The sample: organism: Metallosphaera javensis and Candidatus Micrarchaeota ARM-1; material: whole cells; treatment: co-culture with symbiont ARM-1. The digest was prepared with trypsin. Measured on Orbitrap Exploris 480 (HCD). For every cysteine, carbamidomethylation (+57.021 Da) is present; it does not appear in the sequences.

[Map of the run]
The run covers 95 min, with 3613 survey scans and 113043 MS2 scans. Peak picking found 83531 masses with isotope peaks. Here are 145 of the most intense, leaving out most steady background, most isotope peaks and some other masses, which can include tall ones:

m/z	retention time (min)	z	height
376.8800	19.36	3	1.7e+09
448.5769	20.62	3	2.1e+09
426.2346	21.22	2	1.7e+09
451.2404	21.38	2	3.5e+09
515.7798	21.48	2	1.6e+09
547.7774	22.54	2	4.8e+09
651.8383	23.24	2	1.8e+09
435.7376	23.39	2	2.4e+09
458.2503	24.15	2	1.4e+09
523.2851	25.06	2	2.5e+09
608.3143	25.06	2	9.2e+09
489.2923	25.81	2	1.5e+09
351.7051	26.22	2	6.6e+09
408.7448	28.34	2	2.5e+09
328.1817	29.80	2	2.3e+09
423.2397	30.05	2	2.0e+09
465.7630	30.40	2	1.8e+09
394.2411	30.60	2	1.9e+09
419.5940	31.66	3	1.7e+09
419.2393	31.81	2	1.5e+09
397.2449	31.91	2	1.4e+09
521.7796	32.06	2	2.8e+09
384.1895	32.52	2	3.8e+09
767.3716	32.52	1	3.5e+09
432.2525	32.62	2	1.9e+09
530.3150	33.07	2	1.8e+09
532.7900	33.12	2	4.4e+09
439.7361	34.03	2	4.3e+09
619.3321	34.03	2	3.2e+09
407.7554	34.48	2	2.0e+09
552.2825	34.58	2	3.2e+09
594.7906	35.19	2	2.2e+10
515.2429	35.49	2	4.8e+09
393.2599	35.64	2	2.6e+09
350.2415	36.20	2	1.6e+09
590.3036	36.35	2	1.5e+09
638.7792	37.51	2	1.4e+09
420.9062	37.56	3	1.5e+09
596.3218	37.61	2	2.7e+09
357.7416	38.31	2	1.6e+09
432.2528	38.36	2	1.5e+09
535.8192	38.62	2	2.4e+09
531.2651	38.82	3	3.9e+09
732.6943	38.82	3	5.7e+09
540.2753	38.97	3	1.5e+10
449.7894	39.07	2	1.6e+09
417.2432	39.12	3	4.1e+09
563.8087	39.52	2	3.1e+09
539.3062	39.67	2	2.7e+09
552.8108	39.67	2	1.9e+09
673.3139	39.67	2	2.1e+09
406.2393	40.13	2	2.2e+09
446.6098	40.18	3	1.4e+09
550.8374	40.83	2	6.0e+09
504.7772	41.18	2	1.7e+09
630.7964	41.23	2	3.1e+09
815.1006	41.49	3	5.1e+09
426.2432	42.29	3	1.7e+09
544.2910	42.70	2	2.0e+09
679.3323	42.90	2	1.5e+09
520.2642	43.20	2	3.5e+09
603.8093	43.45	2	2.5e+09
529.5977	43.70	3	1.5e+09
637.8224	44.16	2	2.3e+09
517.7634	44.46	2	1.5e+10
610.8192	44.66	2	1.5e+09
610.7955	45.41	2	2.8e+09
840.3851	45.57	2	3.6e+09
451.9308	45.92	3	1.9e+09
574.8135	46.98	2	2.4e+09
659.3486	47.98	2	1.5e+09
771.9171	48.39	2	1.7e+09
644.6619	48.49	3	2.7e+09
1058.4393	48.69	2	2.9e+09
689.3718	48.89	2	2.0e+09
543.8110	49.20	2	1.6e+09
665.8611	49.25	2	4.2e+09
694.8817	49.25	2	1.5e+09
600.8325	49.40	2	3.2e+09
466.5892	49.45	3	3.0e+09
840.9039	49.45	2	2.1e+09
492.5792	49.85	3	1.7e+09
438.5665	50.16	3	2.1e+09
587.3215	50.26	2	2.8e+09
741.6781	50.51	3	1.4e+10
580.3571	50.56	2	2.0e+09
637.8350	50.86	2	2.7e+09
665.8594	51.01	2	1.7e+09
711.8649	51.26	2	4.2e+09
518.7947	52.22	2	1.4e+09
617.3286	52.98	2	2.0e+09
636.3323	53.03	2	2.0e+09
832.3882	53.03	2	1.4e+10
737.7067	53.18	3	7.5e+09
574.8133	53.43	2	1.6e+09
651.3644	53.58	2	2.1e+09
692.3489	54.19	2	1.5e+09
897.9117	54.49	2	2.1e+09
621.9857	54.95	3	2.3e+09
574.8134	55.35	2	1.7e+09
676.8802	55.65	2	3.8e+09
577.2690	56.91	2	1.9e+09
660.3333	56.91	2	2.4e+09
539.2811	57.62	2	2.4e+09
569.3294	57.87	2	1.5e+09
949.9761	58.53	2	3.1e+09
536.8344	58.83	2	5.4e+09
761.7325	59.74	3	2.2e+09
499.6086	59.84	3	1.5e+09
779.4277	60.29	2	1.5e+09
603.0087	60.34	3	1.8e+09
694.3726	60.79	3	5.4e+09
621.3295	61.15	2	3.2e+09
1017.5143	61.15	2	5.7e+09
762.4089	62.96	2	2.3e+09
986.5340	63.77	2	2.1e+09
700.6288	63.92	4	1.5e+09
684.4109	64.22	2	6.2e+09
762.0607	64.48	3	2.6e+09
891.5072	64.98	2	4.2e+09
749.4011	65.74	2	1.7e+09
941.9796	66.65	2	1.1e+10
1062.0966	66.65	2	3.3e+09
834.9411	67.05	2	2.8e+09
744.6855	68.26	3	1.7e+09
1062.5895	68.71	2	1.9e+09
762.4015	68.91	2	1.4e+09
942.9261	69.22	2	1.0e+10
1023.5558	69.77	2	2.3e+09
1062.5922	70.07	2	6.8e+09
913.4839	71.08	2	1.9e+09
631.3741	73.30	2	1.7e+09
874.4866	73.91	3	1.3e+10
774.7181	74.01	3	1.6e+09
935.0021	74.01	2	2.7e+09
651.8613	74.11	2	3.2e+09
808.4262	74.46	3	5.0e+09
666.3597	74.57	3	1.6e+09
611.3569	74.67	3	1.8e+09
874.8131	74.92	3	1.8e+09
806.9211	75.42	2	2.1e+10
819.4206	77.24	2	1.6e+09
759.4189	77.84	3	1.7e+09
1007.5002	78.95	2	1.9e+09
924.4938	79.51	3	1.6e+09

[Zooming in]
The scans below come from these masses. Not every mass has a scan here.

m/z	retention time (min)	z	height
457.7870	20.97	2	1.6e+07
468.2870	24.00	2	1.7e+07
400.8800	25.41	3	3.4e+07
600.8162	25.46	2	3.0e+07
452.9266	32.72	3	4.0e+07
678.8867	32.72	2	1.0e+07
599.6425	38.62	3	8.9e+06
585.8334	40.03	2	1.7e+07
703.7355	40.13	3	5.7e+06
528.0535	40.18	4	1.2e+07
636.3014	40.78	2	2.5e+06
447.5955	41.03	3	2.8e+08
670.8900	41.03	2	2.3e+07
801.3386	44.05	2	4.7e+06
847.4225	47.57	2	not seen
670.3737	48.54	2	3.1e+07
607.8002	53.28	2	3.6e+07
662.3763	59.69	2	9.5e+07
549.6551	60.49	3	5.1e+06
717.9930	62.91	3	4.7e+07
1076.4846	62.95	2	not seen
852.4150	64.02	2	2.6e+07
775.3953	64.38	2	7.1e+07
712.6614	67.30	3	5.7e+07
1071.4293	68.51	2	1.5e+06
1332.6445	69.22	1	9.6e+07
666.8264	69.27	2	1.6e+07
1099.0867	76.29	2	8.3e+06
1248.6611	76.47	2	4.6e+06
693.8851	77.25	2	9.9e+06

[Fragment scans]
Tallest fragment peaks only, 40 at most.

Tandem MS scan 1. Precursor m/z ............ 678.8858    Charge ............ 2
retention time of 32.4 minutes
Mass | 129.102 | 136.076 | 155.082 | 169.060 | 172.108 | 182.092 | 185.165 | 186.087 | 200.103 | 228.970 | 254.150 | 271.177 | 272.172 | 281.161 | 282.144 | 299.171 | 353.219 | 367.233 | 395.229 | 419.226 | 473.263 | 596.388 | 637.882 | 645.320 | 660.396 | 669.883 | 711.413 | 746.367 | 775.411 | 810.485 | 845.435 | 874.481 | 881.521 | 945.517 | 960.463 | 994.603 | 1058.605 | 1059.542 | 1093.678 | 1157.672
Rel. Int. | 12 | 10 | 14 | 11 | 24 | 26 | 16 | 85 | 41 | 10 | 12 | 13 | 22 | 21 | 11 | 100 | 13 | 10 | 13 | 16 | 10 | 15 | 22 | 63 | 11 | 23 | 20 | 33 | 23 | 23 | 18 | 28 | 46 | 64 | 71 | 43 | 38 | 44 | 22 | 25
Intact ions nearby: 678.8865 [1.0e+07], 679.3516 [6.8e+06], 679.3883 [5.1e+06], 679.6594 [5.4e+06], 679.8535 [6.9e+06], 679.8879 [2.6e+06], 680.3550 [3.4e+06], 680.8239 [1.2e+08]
Top candidate: QAVIAVDM[Oxidation]IKPR (0.99)
Assigned peaks: 272.172: y2 | 775.411: y6 | 874.481: y7 | 945.517: y8 | 473.263: y8^2 | 1058.605: y9 | 1157.672: y10 | 200.103: b2 | 299.171: b3 | 596.388: y5-CH4SO | 711.413: y6-CH4SO | 810.485: y7-CH4SO | 881.521: y8-CH4SO | 994.603: y9-CH4SO | 1093.678: y10-CH4SO | 182.092: b2-H2O | 281.161: b3-H2O | 282.144: b3-NH3 | 395.229: b4-NH3 | 172.108: a2 | 271.177: a3 | 669.883: p-H2O^2

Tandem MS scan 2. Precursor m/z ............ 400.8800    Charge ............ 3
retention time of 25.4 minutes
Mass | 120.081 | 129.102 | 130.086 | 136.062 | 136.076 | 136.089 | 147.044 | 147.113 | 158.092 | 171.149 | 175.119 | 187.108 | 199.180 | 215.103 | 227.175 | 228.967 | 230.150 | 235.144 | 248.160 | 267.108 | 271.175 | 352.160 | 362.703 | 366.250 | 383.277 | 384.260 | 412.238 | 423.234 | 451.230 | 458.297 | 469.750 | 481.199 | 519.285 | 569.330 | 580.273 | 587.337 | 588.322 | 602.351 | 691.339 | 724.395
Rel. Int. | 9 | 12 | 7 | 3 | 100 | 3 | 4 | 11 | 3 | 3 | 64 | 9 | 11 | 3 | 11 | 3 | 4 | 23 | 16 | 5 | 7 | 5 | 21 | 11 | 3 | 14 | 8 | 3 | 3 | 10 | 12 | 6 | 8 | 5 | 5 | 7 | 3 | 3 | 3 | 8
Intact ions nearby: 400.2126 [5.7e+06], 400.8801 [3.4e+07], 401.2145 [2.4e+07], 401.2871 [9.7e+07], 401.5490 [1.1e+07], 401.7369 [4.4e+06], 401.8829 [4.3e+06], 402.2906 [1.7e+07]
Top candidate: no confident match

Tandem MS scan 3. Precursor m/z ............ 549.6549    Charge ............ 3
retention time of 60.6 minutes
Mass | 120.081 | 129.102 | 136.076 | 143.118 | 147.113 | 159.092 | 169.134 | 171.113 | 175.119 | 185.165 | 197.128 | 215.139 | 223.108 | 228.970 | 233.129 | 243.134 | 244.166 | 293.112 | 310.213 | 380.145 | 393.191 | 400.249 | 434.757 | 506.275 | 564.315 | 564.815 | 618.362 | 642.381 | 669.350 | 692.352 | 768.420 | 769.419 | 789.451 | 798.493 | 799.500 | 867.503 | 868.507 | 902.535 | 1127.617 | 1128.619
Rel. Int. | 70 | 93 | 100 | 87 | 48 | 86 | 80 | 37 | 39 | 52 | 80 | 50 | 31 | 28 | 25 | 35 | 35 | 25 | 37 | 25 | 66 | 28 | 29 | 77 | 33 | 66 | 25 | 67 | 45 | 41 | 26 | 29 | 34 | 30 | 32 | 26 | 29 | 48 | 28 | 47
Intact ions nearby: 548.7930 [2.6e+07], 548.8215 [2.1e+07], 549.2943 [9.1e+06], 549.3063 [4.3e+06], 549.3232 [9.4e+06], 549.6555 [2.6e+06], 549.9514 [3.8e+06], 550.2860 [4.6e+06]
Top candidate: KAFAISLGIEYPLPK (0.60)
Assigned peaks: 147.113: y1 | 244.166: y2 | 618.362: b6 | 129.102: y1-H2O | 120.081: imm. F | 136.076: imm. Y

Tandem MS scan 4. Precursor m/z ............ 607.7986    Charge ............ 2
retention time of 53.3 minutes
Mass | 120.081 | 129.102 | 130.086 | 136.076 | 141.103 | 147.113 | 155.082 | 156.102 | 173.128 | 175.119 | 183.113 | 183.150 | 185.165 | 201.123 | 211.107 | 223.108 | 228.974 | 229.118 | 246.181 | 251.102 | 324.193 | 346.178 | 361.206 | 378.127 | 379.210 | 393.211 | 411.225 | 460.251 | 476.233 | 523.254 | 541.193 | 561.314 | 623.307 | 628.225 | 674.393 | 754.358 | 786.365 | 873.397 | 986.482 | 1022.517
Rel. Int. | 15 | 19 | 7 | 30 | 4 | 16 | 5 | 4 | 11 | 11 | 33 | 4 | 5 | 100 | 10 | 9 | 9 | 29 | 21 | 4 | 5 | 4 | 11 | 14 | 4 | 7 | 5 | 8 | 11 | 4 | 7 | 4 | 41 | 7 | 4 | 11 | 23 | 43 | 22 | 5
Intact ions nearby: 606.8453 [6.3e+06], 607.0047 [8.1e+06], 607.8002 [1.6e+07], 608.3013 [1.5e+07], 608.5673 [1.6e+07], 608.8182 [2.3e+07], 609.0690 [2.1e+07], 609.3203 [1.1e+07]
Top candidate: EVLSYFDDVK (0.99)
Assigned peaks: 147.113: y1 | 246.181: y2 | 361.206: y3 | 476.233: y4 | 623.307: y5 | 786.365: y6 | 873.397: y7 | 986.482: y8 | 229.118: b2 | 129.102: y1-H2O | 130.086: y1-NH3 | 211.107: b2-H2O | 324.193: b3-H2O | 411.225: b4-H2O | 201.123: a2 | 223.108: SY-CO internal | 251.102: SY internal | 378.127: FDD internal | 541.193: YFDD internal | 120.081: imm. F | 136.076: imm. Y

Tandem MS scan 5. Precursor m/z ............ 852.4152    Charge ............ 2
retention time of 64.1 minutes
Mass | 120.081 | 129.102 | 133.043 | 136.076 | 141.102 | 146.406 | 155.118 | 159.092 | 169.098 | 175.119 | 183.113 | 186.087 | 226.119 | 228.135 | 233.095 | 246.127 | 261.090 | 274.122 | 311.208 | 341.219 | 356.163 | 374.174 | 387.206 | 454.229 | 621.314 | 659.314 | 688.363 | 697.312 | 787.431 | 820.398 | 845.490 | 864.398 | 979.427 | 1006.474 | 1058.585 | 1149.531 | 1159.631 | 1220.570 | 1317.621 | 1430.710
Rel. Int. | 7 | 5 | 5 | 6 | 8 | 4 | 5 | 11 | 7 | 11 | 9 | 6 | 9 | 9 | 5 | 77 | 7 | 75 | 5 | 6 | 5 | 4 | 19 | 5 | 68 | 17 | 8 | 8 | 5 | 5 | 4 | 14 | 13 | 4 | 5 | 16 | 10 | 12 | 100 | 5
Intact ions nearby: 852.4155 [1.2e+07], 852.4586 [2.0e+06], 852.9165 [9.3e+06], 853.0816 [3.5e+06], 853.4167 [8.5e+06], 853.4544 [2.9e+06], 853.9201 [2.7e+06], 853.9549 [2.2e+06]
Top candidate: CLIPAGIDQDPYWR (0.99)
Assigned peaks: 175.119: y1 | 621.314: y4 | 864.398: y6 | 979.427: y7 | 1149.531: y9 | 1220.570: y10 | 1317.621: y11 | 659.314: y11^2 | 1430.710: y12 | 274.122: b2 | 387.206: b3 | 133.043: a1 | 246.127: a2 | 141.102: PA-CO internal | 169.098: PA internal | 226.119: PAG internal | 454.229: PAGID internal | 136.076: imm. Y | 159.092: imm. W
Apparently also in the isolation window: EMLAVTSAIVGQGLGEK [z=2] - 261.090: b2 | 374.174: b3 | 688.363: y7 | 787.431: y8 | 1058.585: y11 | 1159.631: y12

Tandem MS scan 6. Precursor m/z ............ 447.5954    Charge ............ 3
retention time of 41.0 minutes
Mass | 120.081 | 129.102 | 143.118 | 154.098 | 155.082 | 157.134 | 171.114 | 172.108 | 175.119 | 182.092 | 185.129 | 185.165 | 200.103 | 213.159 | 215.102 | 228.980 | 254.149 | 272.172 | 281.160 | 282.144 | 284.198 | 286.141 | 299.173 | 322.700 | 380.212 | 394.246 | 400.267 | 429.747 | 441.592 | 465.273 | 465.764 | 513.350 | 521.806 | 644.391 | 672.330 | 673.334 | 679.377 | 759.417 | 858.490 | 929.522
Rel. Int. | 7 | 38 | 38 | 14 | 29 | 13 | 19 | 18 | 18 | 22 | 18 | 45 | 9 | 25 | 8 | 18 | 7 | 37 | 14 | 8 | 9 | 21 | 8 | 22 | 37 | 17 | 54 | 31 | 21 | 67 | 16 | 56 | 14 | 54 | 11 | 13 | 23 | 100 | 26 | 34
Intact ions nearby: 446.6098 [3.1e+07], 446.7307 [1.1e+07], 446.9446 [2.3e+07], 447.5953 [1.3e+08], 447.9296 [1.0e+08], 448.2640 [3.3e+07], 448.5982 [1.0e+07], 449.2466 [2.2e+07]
Relative to scan 1, the neutral mass is about 15.99 Da lighter. Shared peaks include scan 1's b2, b3 and y2. Moved by the same mass: that scan's y6 to 759.417, y7 to 858.490, y8 to 929.522.
Top candidate: QAVIAVDMIKPR (0.99)
Assigned peaks: 175.119: y1 | 272.172: y2 | 400.267: y3 | 513.350: y4 | 644.391: y5 | 322.700: y5^2 | 759.417: y6 | 380.212: y6^2 | 858.490: y7 | 429.747: y7^2 | 929.522: y8 | 521.806: y9^2 | 200.103: b2 | 299.173: b3 | 182.092: b2-H2O | 281.160: b3-H2O | 282.144: b3-NH3 | 394.246: b4-H2O | 679.377: b7-H2O | 172.108: a2 | 441.592: p-H2O^3 | 143.118: AV-CO internal | 157.134: IA-CO internal | 171.114: AV internal | 185.129: IA internal | 185.165: VI-CO internal | 213.159: VI internal | 215.102: VD internal | 284.198: AVI internal | 286.141: AVD internal

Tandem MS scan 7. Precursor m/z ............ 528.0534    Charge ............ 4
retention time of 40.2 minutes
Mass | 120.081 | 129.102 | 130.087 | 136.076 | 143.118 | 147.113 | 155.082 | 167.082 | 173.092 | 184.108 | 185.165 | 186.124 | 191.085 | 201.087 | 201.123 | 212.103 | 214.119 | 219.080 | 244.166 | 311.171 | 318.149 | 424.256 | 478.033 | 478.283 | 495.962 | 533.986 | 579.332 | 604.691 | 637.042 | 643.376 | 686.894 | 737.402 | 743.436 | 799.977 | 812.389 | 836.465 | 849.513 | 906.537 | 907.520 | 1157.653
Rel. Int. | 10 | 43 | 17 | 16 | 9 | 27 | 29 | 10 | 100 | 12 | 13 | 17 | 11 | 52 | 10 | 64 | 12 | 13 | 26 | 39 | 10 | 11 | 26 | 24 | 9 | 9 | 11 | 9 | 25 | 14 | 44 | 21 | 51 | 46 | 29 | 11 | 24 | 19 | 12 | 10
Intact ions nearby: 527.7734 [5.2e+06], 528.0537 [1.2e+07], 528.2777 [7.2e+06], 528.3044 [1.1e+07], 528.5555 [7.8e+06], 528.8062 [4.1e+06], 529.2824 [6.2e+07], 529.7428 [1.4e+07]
Top candidate: AEPNVILSKEELQK[Methyl]LQGAK (0.50); else AEPNVILSKE[Methyl]ELQKLQGAK (0.15); else AEPNVILSKEE[Methyl]LQKLQGAK (0.15)
Assigned peaks (first sequence): 147.113: y1 | 1157.653: y10 | 579.332: y10^2 | 643.376: y11^2 | 686.894: y12^2 | 743.436: y13^2 | 495.962: y13^3 | 799.977: y14^2 | 849.513: y15^2 | 906.537: y16^2 | 604.691: y16^3 | 637.042: y17^3 | 478.033: y17^4 | 201.087: b2 | 129.102: y1-H2O | 130.087: y1-NH3 | 201.123: y2-NH3 | 173.092: a2 | 184.108: PN-CO internal | 186.124: NV-CO internal | 212.103: PN internal | 214.119: NV internal | 311.171: PNV internal | 424.256: PNVI internal | 478.283: y17^4 M+1

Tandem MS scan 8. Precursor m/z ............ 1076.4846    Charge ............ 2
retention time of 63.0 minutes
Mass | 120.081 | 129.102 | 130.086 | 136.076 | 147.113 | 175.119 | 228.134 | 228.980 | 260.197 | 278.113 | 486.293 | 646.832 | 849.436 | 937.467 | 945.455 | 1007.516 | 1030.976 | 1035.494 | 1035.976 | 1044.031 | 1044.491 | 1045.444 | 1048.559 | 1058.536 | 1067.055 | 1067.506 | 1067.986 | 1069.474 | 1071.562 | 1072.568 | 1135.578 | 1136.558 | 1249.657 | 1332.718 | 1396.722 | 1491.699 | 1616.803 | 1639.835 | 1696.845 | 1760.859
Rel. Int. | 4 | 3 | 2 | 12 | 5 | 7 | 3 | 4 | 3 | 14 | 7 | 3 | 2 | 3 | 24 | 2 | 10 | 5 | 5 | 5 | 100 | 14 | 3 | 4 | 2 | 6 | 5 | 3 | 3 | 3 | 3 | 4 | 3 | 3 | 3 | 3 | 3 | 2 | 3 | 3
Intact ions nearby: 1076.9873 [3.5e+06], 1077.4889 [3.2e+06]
Top candidate: M[Oxidation]DFSFSEEESLFRENLR (0.60)
Assigned peaks: 175.119: y1 | 646.832: y10^2 | 945.455: y15^2 | 1491.699: y12-NH3 | 1044.491: p-CH4SO^2 | 1067.986: p-NH3^2 | 120.081: imm. F

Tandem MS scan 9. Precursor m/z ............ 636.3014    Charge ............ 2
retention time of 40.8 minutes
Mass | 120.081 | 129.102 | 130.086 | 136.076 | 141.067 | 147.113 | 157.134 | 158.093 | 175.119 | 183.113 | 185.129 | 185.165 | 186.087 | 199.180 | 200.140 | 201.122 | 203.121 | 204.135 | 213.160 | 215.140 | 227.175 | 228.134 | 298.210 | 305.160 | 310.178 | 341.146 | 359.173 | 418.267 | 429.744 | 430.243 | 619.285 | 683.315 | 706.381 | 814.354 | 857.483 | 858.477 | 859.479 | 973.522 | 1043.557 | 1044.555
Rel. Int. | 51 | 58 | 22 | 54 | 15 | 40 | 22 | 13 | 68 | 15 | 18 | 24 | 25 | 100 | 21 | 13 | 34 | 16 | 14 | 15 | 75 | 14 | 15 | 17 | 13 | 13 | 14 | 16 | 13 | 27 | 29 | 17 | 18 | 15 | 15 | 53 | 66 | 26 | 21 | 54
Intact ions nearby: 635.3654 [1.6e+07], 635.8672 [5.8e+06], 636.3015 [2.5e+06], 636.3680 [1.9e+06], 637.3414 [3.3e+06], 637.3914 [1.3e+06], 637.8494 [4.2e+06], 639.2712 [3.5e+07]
Top candidate: MVQVMGGMGYAK (0.85)
Assigned peaks: 147.113: y1 | 683.315: y7 | 814.354: y8 | 359.173: b3 | 129.102: y1-H2O | 130.086: y1-NH3 | 200.140: y2-H2O | 201.122: y2-NH3 | 203.121: a2 | 136.076: imm. Y

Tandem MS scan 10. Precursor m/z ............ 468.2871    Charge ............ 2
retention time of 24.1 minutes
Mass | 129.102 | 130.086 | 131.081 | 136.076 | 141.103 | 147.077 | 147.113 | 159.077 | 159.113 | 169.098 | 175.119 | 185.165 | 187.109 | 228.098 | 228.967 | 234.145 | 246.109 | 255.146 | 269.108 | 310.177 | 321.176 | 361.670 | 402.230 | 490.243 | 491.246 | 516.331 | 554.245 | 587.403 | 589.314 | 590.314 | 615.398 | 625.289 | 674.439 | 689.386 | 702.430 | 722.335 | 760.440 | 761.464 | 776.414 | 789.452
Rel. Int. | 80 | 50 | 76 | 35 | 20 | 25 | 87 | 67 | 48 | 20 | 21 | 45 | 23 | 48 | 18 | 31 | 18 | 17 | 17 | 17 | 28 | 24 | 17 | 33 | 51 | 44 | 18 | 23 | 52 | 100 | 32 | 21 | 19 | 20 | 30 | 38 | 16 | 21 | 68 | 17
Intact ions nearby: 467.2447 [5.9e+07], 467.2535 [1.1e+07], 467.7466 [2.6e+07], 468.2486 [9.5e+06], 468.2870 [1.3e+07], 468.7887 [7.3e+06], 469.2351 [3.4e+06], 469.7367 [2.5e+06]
Top candidate: RFVIVSSK (0.95)
Assigned peaks: 147.113: y1 | 234.145: y2 | 321.176: y3 | 516.331: b4 | 615.398: b5 | 702.430: b6 | 129.102: y1-H2O | 130.086: y1-NH3 | 587.403: a5 | 674.439: a6

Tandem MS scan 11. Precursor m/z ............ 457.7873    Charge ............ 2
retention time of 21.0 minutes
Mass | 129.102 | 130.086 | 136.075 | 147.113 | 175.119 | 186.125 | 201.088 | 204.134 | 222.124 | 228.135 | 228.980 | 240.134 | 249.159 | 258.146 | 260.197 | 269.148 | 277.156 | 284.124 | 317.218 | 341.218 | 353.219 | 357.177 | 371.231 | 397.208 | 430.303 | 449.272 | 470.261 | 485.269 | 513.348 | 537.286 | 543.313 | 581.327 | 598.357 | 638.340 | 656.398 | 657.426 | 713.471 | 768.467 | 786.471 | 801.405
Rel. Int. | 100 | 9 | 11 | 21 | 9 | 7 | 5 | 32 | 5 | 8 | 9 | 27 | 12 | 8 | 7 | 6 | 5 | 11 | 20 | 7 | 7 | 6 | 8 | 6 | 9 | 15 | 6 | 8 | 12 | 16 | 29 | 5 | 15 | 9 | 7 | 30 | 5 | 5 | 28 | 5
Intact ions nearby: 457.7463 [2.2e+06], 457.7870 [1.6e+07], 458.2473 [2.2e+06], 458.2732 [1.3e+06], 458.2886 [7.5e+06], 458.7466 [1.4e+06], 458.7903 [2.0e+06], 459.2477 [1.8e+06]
Top candidate: KEGAVIIGK (0.99)
Assigned peaks: 147.113: y1 | 204.134: y2 | 317.218: y3 | 430.303: y4 | 657.426: y7 | 786.471: y8 | 258.146: b2 | 485.269: b5 | 598.357: b6 | 768.467: b8 | 129.102: y1-H2O | 130.086: y1-NH3 | 186.125: y2-H2O | 240.134: b2-H2O | 581.327: b6-NH3 | 449.272: p-NH3^2 | 228.135: GAV internal | 341.218: GAVI internal | 357.177: EGAV internal

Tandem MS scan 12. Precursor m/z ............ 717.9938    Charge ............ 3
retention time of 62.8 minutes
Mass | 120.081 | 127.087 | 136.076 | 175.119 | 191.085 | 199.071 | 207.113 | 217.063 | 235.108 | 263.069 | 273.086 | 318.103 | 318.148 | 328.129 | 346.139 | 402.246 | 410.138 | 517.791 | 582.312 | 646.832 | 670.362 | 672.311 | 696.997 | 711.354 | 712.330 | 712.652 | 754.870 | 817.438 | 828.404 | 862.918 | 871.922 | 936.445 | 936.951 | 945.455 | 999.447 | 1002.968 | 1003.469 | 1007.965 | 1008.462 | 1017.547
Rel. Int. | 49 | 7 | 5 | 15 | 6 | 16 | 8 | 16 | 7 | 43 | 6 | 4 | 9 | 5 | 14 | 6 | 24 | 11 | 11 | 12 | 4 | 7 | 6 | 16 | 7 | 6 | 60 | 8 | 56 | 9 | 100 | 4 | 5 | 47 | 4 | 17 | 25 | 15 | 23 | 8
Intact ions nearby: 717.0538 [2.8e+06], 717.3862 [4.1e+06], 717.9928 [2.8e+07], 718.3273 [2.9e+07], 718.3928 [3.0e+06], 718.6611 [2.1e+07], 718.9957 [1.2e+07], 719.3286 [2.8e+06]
Top candidate: M[Oxidation]DFSFSEEESLFRENLR (0.99)
Assigned peaks: 175.119: y1 | 402.246: y3 | 517.791: y8^2 | 582.312: y9^2 | 646.832: y10^2 | 711.354: y11^2 | 754.870: y12^2 | 828.404: y13^2 | 871.922: y14^2 | 945.455: y15^2 | 1002.968: y16^2 | 263.069: b2 | 410.138: b3 | 670.362: y5-NH3 | 817.438: y6-NH3 | 1017.547: y8-NH3 | 862.918: y14-H2O^2 | 936.445: y15-H2O^2 | 199.071: b2-CH4SO | 346.139: b3-CH4SO | 207.113: FS-CO internal | 235.108: FS internal | 120.081: imm. F | 936.951: y15-H2O^2 M+1 | 1003.469: y16^2 M+1

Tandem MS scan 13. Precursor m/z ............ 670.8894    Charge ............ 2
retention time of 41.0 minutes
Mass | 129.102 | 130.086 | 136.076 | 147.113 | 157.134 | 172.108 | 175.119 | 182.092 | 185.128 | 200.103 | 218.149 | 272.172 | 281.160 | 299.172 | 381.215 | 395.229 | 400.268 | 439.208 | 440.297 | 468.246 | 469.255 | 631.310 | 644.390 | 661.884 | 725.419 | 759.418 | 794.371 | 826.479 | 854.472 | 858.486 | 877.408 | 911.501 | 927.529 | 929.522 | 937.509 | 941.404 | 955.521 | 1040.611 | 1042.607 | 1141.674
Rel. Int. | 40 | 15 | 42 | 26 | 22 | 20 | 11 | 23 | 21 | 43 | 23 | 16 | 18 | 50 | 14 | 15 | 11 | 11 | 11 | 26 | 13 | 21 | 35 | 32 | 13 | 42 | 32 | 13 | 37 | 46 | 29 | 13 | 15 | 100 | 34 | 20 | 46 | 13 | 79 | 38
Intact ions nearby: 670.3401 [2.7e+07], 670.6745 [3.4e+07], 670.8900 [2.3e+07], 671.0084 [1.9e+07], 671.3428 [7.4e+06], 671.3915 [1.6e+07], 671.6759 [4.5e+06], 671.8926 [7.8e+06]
The same neutral mass as scan 6, at another charge and at about the same time. The peaks in common include scan 6's b3, y1, y2, y3, y5, y6, y7 and y8.
Top candidate: QAVIAVDMIKPR (0.99)
Assigned peaks: 175.119: y1 | 272.172: y2 | 400.268: y3 | 644.390: y5 | 759.418: y6 | 858.486: y7 | 929.522: y8 | 1042.607: y9 | 1141.674: y10 | 200.103: b2 | 299.172: b3 | 182.092: b2-H2O | 281.160: b3-H2O | 395.229: b4-NH3 | 172.108: a2 | 661.884: p-H2O^2 | 157.134: IA-CO internal | 185.128: IA internal

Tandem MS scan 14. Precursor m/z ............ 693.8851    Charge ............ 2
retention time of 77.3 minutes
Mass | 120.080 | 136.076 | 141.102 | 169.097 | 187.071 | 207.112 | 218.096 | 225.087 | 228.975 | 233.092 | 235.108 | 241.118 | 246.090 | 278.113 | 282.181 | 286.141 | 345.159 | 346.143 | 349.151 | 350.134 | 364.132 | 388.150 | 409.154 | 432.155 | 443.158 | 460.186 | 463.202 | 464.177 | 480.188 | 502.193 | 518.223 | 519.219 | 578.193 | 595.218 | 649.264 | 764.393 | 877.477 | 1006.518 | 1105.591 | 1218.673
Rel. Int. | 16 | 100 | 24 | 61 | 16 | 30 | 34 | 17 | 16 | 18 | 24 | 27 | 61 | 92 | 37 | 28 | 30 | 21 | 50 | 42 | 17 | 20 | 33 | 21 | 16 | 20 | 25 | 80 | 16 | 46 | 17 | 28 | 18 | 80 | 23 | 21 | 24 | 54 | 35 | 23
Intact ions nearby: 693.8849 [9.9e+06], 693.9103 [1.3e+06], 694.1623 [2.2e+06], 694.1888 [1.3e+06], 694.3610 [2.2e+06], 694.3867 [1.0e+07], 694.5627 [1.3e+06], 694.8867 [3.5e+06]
Top candidate: PALVEIAEELFR (0.90)
Assigned peaks: 764.393: y6 | 877.477: y7 | 1006.518: y8 | 1105.591: y9 | 1218.673: y10 | 169.097: b2 | 282.181: b3 | 141.102: a2 | 120.080: imm. F

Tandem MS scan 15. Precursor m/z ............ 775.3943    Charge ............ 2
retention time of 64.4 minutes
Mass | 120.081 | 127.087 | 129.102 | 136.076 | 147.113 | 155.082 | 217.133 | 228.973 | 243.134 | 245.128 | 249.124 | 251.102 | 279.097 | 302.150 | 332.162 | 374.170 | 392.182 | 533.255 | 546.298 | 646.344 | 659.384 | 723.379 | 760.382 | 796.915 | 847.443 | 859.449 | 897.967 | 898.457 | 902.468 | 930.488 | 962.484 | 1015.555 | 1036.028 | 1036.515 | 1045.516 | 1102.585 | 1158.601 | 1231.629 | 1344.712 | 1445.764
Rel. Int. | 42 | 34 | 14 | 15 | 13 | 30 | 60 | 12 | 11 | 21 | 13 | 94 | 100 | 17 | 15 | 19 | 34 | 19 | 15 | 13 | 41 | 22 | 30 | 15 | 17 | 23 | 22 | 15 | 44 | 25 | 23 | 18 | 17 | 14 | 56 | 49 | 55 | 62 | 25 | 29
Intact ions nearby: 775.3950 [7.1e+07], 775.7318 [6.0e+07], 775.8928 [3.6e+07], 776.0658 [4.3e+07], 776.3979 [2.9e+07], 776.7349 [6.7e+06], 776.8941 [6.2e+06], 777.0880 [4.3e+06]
Top candidate: DYILDAVNLEQEK (0.99)
Assigned peaks: 147.113: y1 | 533.255: y4 | 646.344: y5 | 760.382: y6 | 859.449: y7 | 930.488: y8 | 1045.516: y9 | 1158.601: y10 | 279.097: b2 | 392.182: b3 | 129.102: y1-H2O | 374.170: b3-H2O | 251.102: a2 | 243.134: LE internal | 136.076: imm. Y

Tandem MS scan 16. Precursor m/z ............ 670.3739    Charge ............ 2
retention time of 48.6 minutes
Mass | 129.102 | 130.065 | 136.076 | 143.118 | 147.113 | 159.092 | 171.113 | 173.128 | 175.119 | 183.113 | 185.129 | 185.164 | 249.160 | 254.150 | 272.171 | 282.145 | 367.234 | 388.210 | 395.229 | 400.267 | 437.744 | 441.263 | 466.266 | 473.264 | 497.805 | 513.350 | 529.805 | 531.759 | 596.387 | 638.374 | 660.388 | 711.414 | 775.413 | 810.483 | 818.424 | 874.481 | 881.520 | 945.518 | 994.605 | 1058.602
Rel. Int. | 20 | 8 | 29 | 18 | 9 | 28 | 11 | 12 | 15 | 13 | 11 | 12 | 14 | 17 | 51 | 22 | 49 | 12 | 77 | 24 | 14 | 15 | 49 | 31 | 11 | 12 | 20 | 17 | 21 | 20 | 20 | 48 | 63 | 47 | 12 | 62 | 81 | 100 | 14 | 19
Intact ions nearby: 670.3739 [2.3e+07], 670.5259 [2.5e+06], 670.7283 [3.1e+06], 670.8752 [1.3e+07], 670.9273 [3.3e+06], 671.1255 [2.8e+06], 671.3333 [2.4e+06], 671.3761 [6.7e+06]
Compared with scan 1, the neutral mass is about 17.02 Da lighter. The peaks in common include scan 1's y2, y6, y7, y8, y8^2 and y9. Shifted by that mass: scan 1's b3 to 282.145.
Top candidate: [Gln->pyro-Glu]-QAVIAVDM[Oxidation]IKPR (0.99)
Assigned peaks: 175.119: y1 | 272.171: y2 | 400.267: y3 | 513.350: y4 | 660.388: y5 | 775.413: y6 | 388.210: y6^2 | 874.481: y7 | 437.744: y7^2 | 945.518: y8 | 473.264: y8^2 | 1058.602: y9 | 529.805: y9^2 | 282.145: b3 | 395.229: b4 | 466.266: b5 | 596.387: y5-CH4SO | 711.414: y6-CH4SO | 810.483: y7-CH4SO | 881.520: y8-CH4SO | 441.263: y8-CH4SO^2 | 994.605: y9-CH4SO | 497.805: y9-CH4SO^2 | 254.150: a3 | 367.234: a4 | 638.374: p-CH4SO^2 | 143.118: AV-CO internal | 171.113: AV internal | 185.129: IA internal

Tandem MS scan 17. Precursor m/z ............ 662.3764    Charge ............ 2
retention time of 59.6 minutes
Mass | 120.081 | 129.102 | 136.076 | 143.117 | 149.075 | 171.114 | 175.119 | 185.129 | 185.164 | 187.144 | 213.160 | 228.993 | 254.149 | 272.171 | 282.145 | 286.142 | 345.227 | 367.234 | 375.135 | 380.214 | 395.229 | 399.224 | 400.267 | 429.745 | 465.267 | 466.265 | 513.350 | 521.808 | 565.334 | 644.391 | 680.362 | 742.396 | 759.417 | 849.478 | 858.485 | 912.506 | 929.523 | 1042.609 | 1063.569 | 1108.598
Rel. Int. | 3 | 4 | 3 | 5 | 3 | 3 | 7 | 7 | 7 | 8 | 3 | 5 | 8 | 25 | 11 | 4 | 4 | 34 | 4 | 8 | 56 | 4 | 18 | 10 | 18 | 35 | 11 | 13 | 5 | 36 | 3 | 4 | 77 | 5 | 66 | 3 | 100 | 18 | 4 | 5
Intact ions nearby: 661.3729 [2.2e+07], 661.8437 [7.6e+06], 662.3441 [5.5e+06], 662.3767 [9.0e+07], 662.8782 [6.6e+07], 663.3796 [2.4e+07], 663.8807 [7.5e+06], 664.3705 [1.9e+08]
Relative to scan 16, the neutral mass is about 16.00 Da lighter. The peaks in common include that scan's b3, b4, b5, y1, y2, y3 and y4. Shifted by that mass, divided by the ion's charge: scan 16's y5 to 644.391, y6 to 759.417, y6^2 to 380.214, y7 to 858.485, y7^2 to 429.745.
Top candidate: [Gln->pyro-Glu]-QAVIAVDMIKPR (0.99)
Assigned peaks: 175.119: y1 | 272.171: y2 | 400.267: y3 | 513.350: y4 | 644.391: y5 | 759.417: y6 | 380.214: y6^2 | 858.485: y7 | 429.745: y7^2 | 929.523: y8 | 465.267: y8^2 | 1042.609: y9 | 521.808: y9^2 | 282.145: b3 | 395.229: b4 | 466.265: b5 | 565.334: b6 | 680.362: b7 | 742.396: y6-NH3 | 254.149: a3 | 367.234: a4 | 143.117: AV-CO internal | 171.114: AV internal | 185.129: IA internal | 185.164: VI-CO internal | 213.160: VI internal | 286.142: AVD internal | 399.224: IAVD internal

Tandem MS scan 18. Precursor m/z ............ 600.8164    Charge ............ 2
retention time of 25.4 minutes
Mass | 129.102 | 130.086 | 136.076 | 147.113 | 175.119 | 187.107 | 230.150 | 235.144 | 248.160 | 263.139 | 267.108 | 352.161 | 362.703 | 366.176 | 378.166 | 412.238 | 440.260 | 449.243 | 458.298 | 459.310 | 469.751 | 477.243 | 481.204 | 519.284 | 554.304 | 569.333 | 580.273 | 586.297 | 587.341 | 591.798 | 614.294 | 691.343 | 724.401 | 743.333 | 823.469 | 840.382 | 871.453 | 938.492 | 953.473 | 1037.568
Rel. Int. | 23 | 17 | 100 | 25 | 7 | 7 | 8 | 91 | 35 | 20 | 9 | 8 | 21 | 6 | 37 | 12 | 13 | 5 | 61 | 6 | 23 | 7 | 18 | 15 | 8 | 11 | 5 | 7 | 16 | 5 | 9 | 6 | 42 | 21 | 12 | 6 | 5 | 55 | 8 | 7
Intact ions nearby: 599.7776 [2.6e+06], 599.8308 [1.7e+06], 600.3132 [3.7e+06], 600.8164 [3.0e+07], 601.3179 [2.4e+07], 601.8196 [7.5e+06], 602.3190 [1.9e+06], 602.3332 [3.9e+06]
Top candidate: unidentified

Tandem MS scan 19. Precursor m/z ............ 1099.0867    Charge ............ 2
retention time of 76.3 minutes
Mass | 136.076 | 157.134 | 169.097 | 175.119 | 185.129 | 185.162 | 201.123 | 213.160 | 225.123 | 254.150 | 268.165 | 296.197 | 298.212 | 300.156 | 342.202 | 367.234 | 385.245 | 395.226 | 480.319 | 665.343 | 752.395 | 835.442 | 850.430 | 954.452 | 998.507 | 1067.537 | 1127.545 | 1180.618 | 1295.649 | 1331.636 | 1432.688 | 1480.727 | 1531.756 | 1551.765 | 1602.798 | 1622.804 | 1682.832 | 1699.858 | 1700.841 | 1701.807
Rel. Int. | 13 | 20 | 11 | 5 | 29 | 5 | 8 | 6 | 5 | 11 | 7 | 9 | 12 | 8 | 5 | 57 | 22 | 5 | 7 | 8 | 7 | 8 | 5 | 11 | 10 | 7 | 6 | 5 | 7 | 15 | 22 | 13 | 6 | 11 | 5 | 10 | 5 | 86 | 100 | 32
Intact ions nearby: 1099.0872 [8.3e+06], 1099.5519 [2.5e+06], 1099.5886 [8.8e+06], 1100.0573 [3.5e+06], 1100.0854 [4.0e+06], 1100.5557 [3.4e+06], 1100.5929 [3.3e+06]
Top candidate: AILSIPAVTGFEYGLGFQASR (0.99)
Assigned peaks: 175.119: y1 | 665.343: y6 | 835.442: y8 | 998.507: y9 | 1127.545: y10 | 1331.636: y12 | 1432.688: y13 | 1531.756: y14 | 1602.798: y15 | 1699.858: y16 | 850.430: y16^2 | 185.129: b2 | 298.212: b3 | 385.245: b4 | 1682.832: y16-NH3 | 367.234: b4-H2O | 480.319: b5-H2O | 157.134: a2 | 169.097: PA internal | 201.123: LS internal | 268.165: PAV internal | 136.076: imm. Y
Apparently also in the isolation window: ELGLYAAGQDLLSDSFSGNLK [z=2] - 300.156: b3 | 752.395: y7 | 954.452: y9 | 1067.537: y10 | 1180.618: y11 | 1295.649: y12 | 1480.727: y14 | 1551.765: y15 | 1622.804: y16

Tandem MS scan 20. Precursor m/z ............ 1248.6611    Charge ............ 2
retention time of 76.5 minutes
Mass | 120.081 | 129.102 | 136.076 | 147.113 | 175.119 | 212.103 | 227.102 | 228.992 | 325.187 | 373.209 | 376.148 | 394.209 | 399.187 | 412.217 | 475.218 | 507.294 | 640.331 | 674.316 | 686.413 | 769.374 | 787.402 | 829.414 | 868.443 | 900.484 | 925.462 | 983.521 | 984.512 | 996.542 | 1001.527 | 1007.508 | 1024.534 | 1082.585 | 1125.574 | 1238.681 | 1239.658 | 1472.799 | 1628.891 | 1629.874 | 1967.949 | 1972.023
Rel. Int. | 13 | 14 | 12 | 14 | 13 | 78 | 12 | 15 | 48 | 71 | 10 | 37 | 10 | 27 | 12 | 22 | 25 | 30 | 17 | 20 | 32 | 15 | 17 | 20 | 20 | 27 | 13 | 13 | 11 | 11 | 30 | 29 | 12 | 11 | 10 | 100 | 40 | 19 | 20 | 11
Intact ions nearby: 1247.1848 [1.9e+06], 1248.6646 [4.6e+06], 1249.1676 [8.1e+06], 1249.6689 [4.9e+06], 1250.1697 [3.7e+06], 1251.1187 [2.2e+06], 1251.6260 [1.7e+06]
Top candidate: PNISIDEVGVPYDVAQILTVPEK (0.99)
Assigned peaks: 147.113: y1 | 373.209: y3 | 686.413: y6 | 1472.799: y13 | 1628.891: y15 | 1972.023: y18 | 212.103: b2 | 325.187: b3 | 412.217: b4 | 640.331: b6 | 769.374: b7 | 868.443: b8 | 925.462: b9 | 1024.534: b10 | 129.102: y1-H2O | 394.209: b4-H2O | 507.294: b5-H2O | 1007.508: b10-NH3 | 996.542: a10 | 1239.658: p-H2O^2 | 227.102: PE internal | 376.148: PYD internal | 475.218: VPYD internal | 674.316: PYDVAQ internal | 136.076: imm. Y

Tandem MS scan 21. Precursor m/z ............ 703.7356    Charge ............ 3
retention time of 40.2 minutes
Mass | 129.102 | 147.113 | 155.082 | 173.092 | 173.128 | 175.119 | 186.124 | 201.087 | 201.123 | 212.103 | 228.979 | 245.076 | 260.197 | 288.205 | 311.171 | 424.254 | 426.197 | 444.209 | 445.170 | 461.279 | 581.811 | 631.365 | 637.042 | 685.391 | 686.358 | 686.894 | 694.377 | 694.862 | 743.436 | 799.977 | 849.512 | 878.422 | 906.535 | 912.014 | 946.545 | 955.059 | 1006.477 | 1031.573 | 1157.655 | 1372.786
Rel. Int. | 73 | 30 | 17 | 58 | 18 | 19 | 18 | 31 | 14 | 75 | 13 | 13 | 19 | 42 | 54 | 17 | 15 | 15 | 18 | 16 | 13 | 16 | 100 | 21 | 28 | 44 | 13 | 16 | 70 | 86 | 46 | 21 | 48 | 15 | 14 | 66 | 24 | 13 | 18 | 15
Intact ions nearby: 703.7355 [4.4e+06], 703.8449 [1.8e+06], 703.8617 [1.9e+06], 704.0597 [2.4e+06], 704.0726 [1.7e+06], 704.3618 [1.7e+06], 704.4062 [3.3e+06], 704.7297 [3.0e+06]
Top candidate: AEPNVILSKEELQK[Methyl]LQGAK (0.50); else AEPNVILSKE[Methyl]ELQKLQGAK (0.15); else AEPNVILSKEE[Methyl]LQKLQGAK (0.15)
Assigned peaks (first sequence): 147.113: y1 | 1157.655: y10 | 1372.786: y12 | 686.894: y12^2 | 743.436: y13^2 | 799.977: y14^2 | 849.512: y15^2 | 906.535: y16^2 | 955.059: y17^2 | 637.042: y17^3 | 201.087: b2 | 129.102: y1-H2O | 201.123: y2-NH3 | 173.092: a2 | 212.103: PN internal | 311.171: PNV internal | 424.254: PNVI internal

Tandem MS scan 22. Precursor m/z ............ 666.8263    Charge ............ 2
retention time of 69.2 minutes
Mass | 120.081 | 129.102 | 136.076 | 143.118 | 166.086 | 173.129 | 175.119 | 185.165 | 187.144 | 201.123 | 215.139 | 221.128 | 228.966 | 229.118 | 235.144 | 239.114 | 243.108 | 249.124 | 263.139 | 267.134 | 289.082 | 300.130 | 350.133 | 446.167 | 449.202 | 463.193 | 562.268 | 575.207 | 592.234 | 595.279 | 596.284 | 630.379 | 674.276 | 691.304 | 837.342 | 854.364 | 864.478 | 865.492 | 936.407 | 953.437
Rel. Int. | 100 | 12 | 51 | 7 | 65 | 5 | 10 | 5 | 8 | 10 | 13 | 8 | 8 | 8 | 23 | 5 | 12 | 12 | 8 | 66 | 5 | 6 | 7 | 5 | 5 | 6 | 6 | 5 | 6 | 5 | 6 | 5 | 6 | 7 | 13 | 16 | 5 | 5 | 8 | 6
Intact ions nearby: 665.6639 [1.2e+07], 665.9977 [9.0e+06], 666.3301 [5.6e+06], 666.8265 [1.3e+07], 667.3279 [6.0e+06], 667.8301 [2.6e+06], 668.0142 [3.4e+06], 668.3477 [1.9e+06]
Top candidate: YVNQGYEVITF (0.98)
Assigned peaks: 166.086: y1 | 267.134: y2 | 263.139: b2 | 562.268: b5 | 854.364: b7 | 953.437: b8 | 249.124: y2-H2O | 837.342: b7-NH3 | 936.407: b8-NH3 | 235.144: a2 | 187.144: IT-CO internal | 201.123: EV-CO internal | 215.139: IT internal | 229.118: EV internal | 243.108: NQ internal | 300.130: NQG internal | 350.133: GYE internal | 449.202: GYEV internal | 463.193: NQGY internal | 120.081: imm. F | 136.076: imm. Y

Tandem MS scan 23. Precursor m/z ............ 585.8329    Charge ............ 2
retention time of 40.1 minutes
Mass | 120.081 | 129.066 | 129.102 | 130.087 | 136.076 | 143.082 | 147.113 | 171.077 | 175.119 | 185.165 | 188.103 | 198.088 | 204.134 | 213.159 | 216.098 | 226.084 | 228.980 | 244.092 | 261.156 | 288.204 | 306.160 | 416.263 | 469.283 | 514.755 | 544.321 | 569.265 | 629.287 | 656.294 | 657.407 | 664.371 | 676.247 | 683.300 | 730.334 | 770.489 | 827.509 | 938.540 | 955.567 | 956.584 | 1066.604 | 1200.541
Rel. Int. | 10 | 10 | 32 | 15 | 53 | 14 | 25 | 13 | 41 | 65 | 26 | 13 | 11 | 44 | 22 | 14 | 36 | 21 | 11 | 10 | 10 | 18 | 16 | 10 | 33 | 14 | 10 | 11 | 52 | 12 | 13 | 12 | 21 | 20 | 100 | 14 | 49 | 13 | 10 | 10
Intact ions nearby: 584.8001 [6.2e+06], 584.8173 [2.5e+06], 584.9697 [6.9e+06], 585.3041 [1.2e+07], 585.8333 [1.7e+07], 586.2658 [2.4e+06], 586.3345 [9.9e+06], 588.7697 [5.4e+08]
Top candidate: NTQGLLQQLR (0.99)
Assigned peaks: 175.119: y1 | 288.204: y2 | 416.263: y3 | 544.321: y4 | 657.407: y5 | 770.489: y6 | 827.509: y7 | 955.567: y8 | 216.098: b2 | 938.540: y8-NH3 | 198.088: b2-H2O | 188.103: a2

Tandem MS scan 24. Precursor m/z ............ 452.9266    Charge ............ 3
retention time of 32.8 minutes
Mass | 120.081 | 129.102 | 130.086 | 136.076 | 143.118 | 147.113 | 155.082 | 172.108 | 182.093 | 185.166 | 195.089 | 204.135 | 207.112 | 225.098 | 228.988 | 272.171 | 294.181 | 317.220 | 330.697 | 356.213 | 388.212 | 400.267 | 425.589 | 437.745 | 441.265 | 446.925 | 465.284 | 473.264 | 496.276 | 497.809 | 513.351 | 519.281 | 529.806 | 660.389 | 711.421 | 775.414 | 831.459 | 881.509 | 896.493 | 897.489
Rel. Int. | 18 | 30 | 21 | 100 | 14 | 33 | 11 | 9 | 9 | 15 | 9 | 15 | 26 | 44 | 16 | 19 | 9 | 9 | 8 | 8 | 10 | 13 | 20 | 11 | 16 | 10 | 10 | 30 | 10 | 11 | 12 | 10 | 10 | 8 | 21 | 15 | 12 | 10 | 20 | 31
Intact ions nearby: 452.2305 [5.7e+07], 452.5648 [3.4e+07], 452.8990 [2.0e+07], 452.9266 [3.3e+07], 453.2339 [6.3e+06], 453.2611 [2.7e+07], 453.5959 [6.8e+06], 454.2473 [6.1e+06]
The same neutral mass as scan 1, in a different charge state and at about the same time. Recurring here: that scan's y2, y6 and y8^2.
Top candidate: QAVIAVDM[Oxidation]IKPR (0.99)
Assigned peaks: 272.171: y2 | 400.267: y3 | 513.351: y4 | 660.389: y5 | 330.697: y5^2 | 775.414: y6 | 388.212: y6^2 | 437.745: y7^2 | 473.264: y8^2 | 529.806: y9^2 | 711.421: y6-CH4SO | 356.213: y6-CH4SO^2 | 441.265: y8-CH4SO^2 | 497.809: y9-CH4SO^2 | 182.093: b2-H2O | 465.284: b5-H2O | 172.108: a2 | 446.925: p-H2O^3

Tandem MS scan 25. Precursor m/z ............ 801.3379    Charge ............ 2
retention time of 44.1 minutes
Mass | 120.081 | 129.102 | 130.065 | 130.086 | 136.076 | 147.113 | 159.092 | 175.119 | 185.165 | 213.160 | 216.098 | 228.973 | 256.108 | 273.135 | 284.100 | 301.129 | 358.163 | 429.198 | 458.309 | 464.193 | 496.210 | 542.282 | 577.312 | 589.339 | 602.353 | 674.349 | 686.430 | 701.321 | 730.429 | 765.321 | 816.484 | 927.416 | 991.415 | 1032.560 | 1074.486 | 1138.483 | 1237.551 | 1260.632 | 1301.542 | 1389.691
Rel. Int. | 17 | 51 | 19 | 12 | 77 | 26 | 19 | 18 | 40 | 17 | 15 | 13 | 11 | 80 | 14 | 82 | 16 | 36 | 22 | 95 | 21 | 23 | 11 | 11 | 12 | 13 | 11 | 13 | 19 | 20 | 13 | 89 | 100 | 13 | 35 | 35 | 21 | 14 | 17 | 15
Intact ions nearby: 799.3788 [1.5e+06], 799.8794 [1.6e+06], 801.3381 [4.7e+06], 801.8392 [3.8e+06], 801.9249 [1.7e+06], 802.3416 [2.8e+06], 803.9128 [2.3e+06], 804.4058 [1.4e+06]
Top candidate: NWYFPEGGNEGGM[Oxidation]K (0.90)
Assigned peaks: 147.113: y1 | 765.321: y8 | 991.415: y10 | 496.210: y10^2 | 1138.483: y11 | 1301.542: y12 | 301.129: b2 | 464.193: b3 | 129.102: y1-H2O | 130.086: y1-NH3 | 701.321: y8-CH4SO | 927.416: y10-CH4SO | 1074.486: y11-CH4SO | 1237.551: y12-CH4SO | 284.100: b2-NH3 | 273.135: a2 | 120.081: imm. F | 136.076: imm. Y | 159.092: imm. W

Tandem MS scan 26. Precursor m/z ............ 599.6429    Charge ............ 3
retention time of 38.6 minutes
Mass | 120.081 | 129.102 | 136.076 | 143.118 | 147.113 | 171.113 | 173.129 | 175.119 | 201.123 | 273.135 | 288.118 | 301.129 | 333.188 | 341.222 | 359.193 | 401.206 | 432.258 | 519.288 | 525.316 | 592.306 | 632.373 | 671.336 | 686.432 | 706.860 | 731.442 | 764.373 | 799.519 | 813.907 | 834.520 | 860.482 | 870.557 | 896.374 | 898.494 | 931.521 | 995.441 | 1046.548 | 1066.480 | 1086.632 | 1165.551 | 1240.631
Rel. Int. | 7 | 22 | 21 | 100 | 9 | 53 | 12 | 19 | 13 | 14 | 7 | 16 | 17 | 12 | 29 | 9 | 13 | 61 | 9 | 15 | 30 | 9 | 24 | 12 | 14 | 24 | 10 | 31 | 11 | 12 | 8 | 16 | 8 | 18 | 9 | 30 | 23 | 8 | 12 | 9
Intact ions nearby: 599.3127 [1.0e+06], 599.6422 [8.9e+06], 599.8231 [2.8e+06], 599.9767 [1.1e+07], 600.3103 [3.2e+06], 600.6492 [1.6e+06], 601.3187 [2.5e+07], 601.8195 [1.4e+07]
Top candidate: AVVDATGHDAEVISVASR (0.99)
Assigned peaks: 175.119: y1 | 333.188: y3 | 432.258: y4 | 519.288: y5 | 632.373: y6 | 731.442: y7 | 860.482: y8 | 931.521: y9 | 1046.548: y10 | 592.306: y11^2 | 1240.631: y12 | 671.336: y13^2 | 706.860: y14^2 | 764.373: y15^2 | 813.907: y16^2 | 171.113: b2 | 1066.480: b11 | 1165.551: b12 | 143.118: a2 | 173.129: IS-CO internal | 201.123: IS internal | 288.118: DAT internal

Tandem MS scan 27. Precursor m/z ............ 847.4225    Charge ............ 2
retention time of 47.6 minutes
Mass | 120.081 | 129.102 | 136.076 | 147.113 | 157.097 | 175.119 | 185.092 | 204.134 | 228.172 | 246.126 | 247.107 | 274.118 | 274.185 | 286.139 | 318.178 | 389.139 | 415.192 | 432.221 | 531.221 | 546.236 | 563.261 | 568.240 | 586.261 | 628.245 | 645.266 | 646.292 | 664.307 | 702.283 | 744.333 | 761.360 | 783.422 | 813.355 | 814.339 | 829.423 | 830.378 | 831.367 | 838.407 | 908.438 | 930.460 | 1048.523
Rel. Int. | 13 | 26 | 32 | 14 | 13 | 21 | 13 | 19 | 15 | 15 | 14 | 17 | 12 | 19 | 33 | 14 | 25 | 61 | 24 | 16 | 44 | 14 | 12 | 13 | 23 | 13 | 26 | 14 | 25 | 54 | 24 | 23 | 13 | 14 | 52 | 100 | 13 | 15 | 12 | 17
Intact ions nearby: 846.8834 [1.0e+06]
Top candidate: none found

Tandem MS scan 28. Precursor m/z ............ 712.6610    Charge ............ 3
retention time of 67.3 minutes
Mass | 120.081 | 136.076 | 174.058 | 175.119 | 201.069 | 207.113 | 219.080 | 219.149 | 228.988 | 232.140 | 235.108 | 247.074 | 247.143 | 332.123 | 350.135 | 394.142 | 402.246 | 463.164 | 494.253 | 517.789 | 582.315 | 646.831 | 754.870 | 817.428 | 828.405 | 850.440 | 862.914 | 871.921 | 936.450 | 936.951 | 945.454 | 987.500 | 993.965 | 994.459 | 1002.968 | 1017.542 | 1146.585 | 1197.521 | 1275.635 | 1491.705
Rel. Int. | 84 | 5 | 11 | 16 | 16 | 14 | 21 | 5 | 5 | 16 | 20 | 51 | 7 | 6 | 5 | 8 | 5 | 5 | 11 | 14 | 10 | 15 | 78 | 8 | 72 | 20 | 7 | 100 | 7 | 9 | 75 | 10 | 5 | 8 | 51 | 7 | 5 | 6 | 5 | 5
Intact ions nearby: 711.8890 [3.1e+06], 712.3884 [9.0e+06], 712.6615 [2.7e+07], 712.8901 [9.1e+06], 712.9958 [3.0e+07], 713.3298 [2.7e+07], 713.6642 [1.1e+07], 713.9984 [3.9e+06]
Against scan 12, the neutral mass is about 16.00 Da lighter. Shared peaks include scan 12's y8^2, y9^2, y10^2, y12^2, y13^2, y14^2, y15^2 and y16^2. Shifted by that mass: scan 12's b2 to 247.074, b3 to 394.142.
Top candidate: MDFSFSEEESLFRENLR (0.99)
Assigned peaks: 175.119: y1 | 402.246: y3 | 517.789: y8^2 | 582.315: y9^2 | 646.831: y10^2 | 754.870: y12^2 | 828.405: y13^2 | 871.921: y14^2 | 945.454: y15^2 | 1002.968: y16^2 | 247.074: b2 | 394.142: b3 | 817.428: y6-NH3 | 1017.542: y8-NH3 | 1146.585: y9-NH3 | 1275.635: y10-NH3 | 1491.705: y12-NH3 | 862.914: y14-H2O^2 | 936.450: y15-H2O^2 | 993.965: y16-H2O^2 | 994.459: y16-NH3^2 | 463.164: b4-H2O | 219.080: a2 | 207.113: FS-CO internal | 235.108: FS internal | 332.123: DFS-H2O internal | 350.135: DFS internal | 120.081: imm. F | 936.951: y15-H2O^2 M+1

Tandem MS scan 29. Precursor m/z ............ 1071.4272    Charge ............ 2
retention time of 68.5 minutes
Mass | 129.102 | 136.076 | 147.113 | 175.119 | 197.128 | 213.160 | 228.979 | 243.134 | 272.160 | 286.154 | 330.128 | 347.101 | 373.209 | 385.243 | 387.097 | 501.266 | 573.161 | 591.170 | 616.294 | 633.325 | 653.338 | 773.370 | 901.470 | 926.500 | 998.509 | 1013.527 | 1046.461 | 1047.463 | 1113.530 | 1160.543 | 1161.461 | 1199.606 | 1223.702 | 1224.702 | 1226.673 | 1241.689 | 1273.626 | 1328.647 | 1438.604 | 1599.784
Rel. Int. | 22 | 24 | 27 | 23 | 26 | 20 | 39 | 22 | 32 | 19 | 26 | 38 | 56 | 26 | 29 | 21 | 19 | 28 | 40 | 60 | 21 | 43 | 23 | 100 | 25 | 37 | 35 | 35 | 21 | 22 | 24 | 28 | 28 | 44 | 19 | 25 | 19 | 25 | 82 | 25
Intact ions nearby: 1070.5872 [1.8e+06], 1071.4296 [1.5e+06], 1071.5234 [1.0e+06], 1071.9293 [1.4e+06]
Top candidate: EDCADIPCSDYYFLDMK (0.90)
Assigned peaks: 147.113: y1 | 653.338: y5 | 1438.604: y11 | 591.170: b5 | 129.102: y1-H2O | 387.097: b3-H2O | 573.161: b5-H2O | 136.076: imm. Y

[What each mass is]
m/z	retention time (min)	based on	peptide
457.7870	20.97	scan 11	KEGAVIIGK
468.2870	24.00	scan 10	RFVIVSSK
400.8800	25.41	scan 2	unassigned
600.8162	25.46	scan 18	unassigned
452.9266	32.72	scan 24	QAVIAVDM[Oxidation]IKPR
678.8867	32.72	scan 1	QAVIAVDM[Oxidation]IKPR
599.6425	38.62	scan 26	AVVDATGHDAEVISVASR
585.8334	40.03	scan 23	NTQGLLQQLR
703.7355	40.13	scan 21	AEPNVILSKEELQK[Methyl]LQGAK (only a guess)
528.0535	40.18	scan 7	AEPNVILSKEELQK[Methyl]LQGAK (site uncertain)
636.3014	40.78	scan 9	MVQVMGGMGYAK
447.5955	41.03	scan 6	QAVIAVDMIKPR
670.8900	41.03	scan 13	QAVIAVDMIKPR
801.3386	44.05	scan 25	NWYFPEGGNEGGM[Oxidation]K
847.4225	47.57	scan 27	unassigned
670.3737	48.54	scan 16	[Gln->pyro-Glu]-QAVIAVDM[Oxidation]IKPR
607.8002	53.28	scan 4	EVLSYFDDVK
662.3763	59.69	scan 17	[Gln->pyro-Glu]-QAVIAVDMIKPR
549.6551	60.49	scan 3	KAFAISLGIEYPLPK (uncertain)
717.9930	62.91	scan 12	M[Oxidation]DFSFSEEESLFRENLR
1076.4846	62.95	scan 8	M[Oxidation]DFSFSEEESLFRENLR (uncertain)
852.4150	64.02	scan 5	CLIPAGIDQDPYWR
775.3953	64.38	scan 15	DYILDAVNLEQEK
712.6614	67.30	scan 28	MDFSFSEEESLFRENLR
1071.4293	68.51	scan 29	EDCADIPCSDYYFLDMK
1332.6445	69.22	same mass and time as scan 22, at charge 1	YVNQGYEVITF
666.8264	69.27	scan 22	YVNQGYEVITF
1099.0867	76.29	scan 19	AILSIPAVTGFEYGLGFQASR
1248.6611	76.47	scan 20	PNISIDEVGVPYDVAQILTVPEK
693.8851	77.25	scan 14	PALVEIAEELFR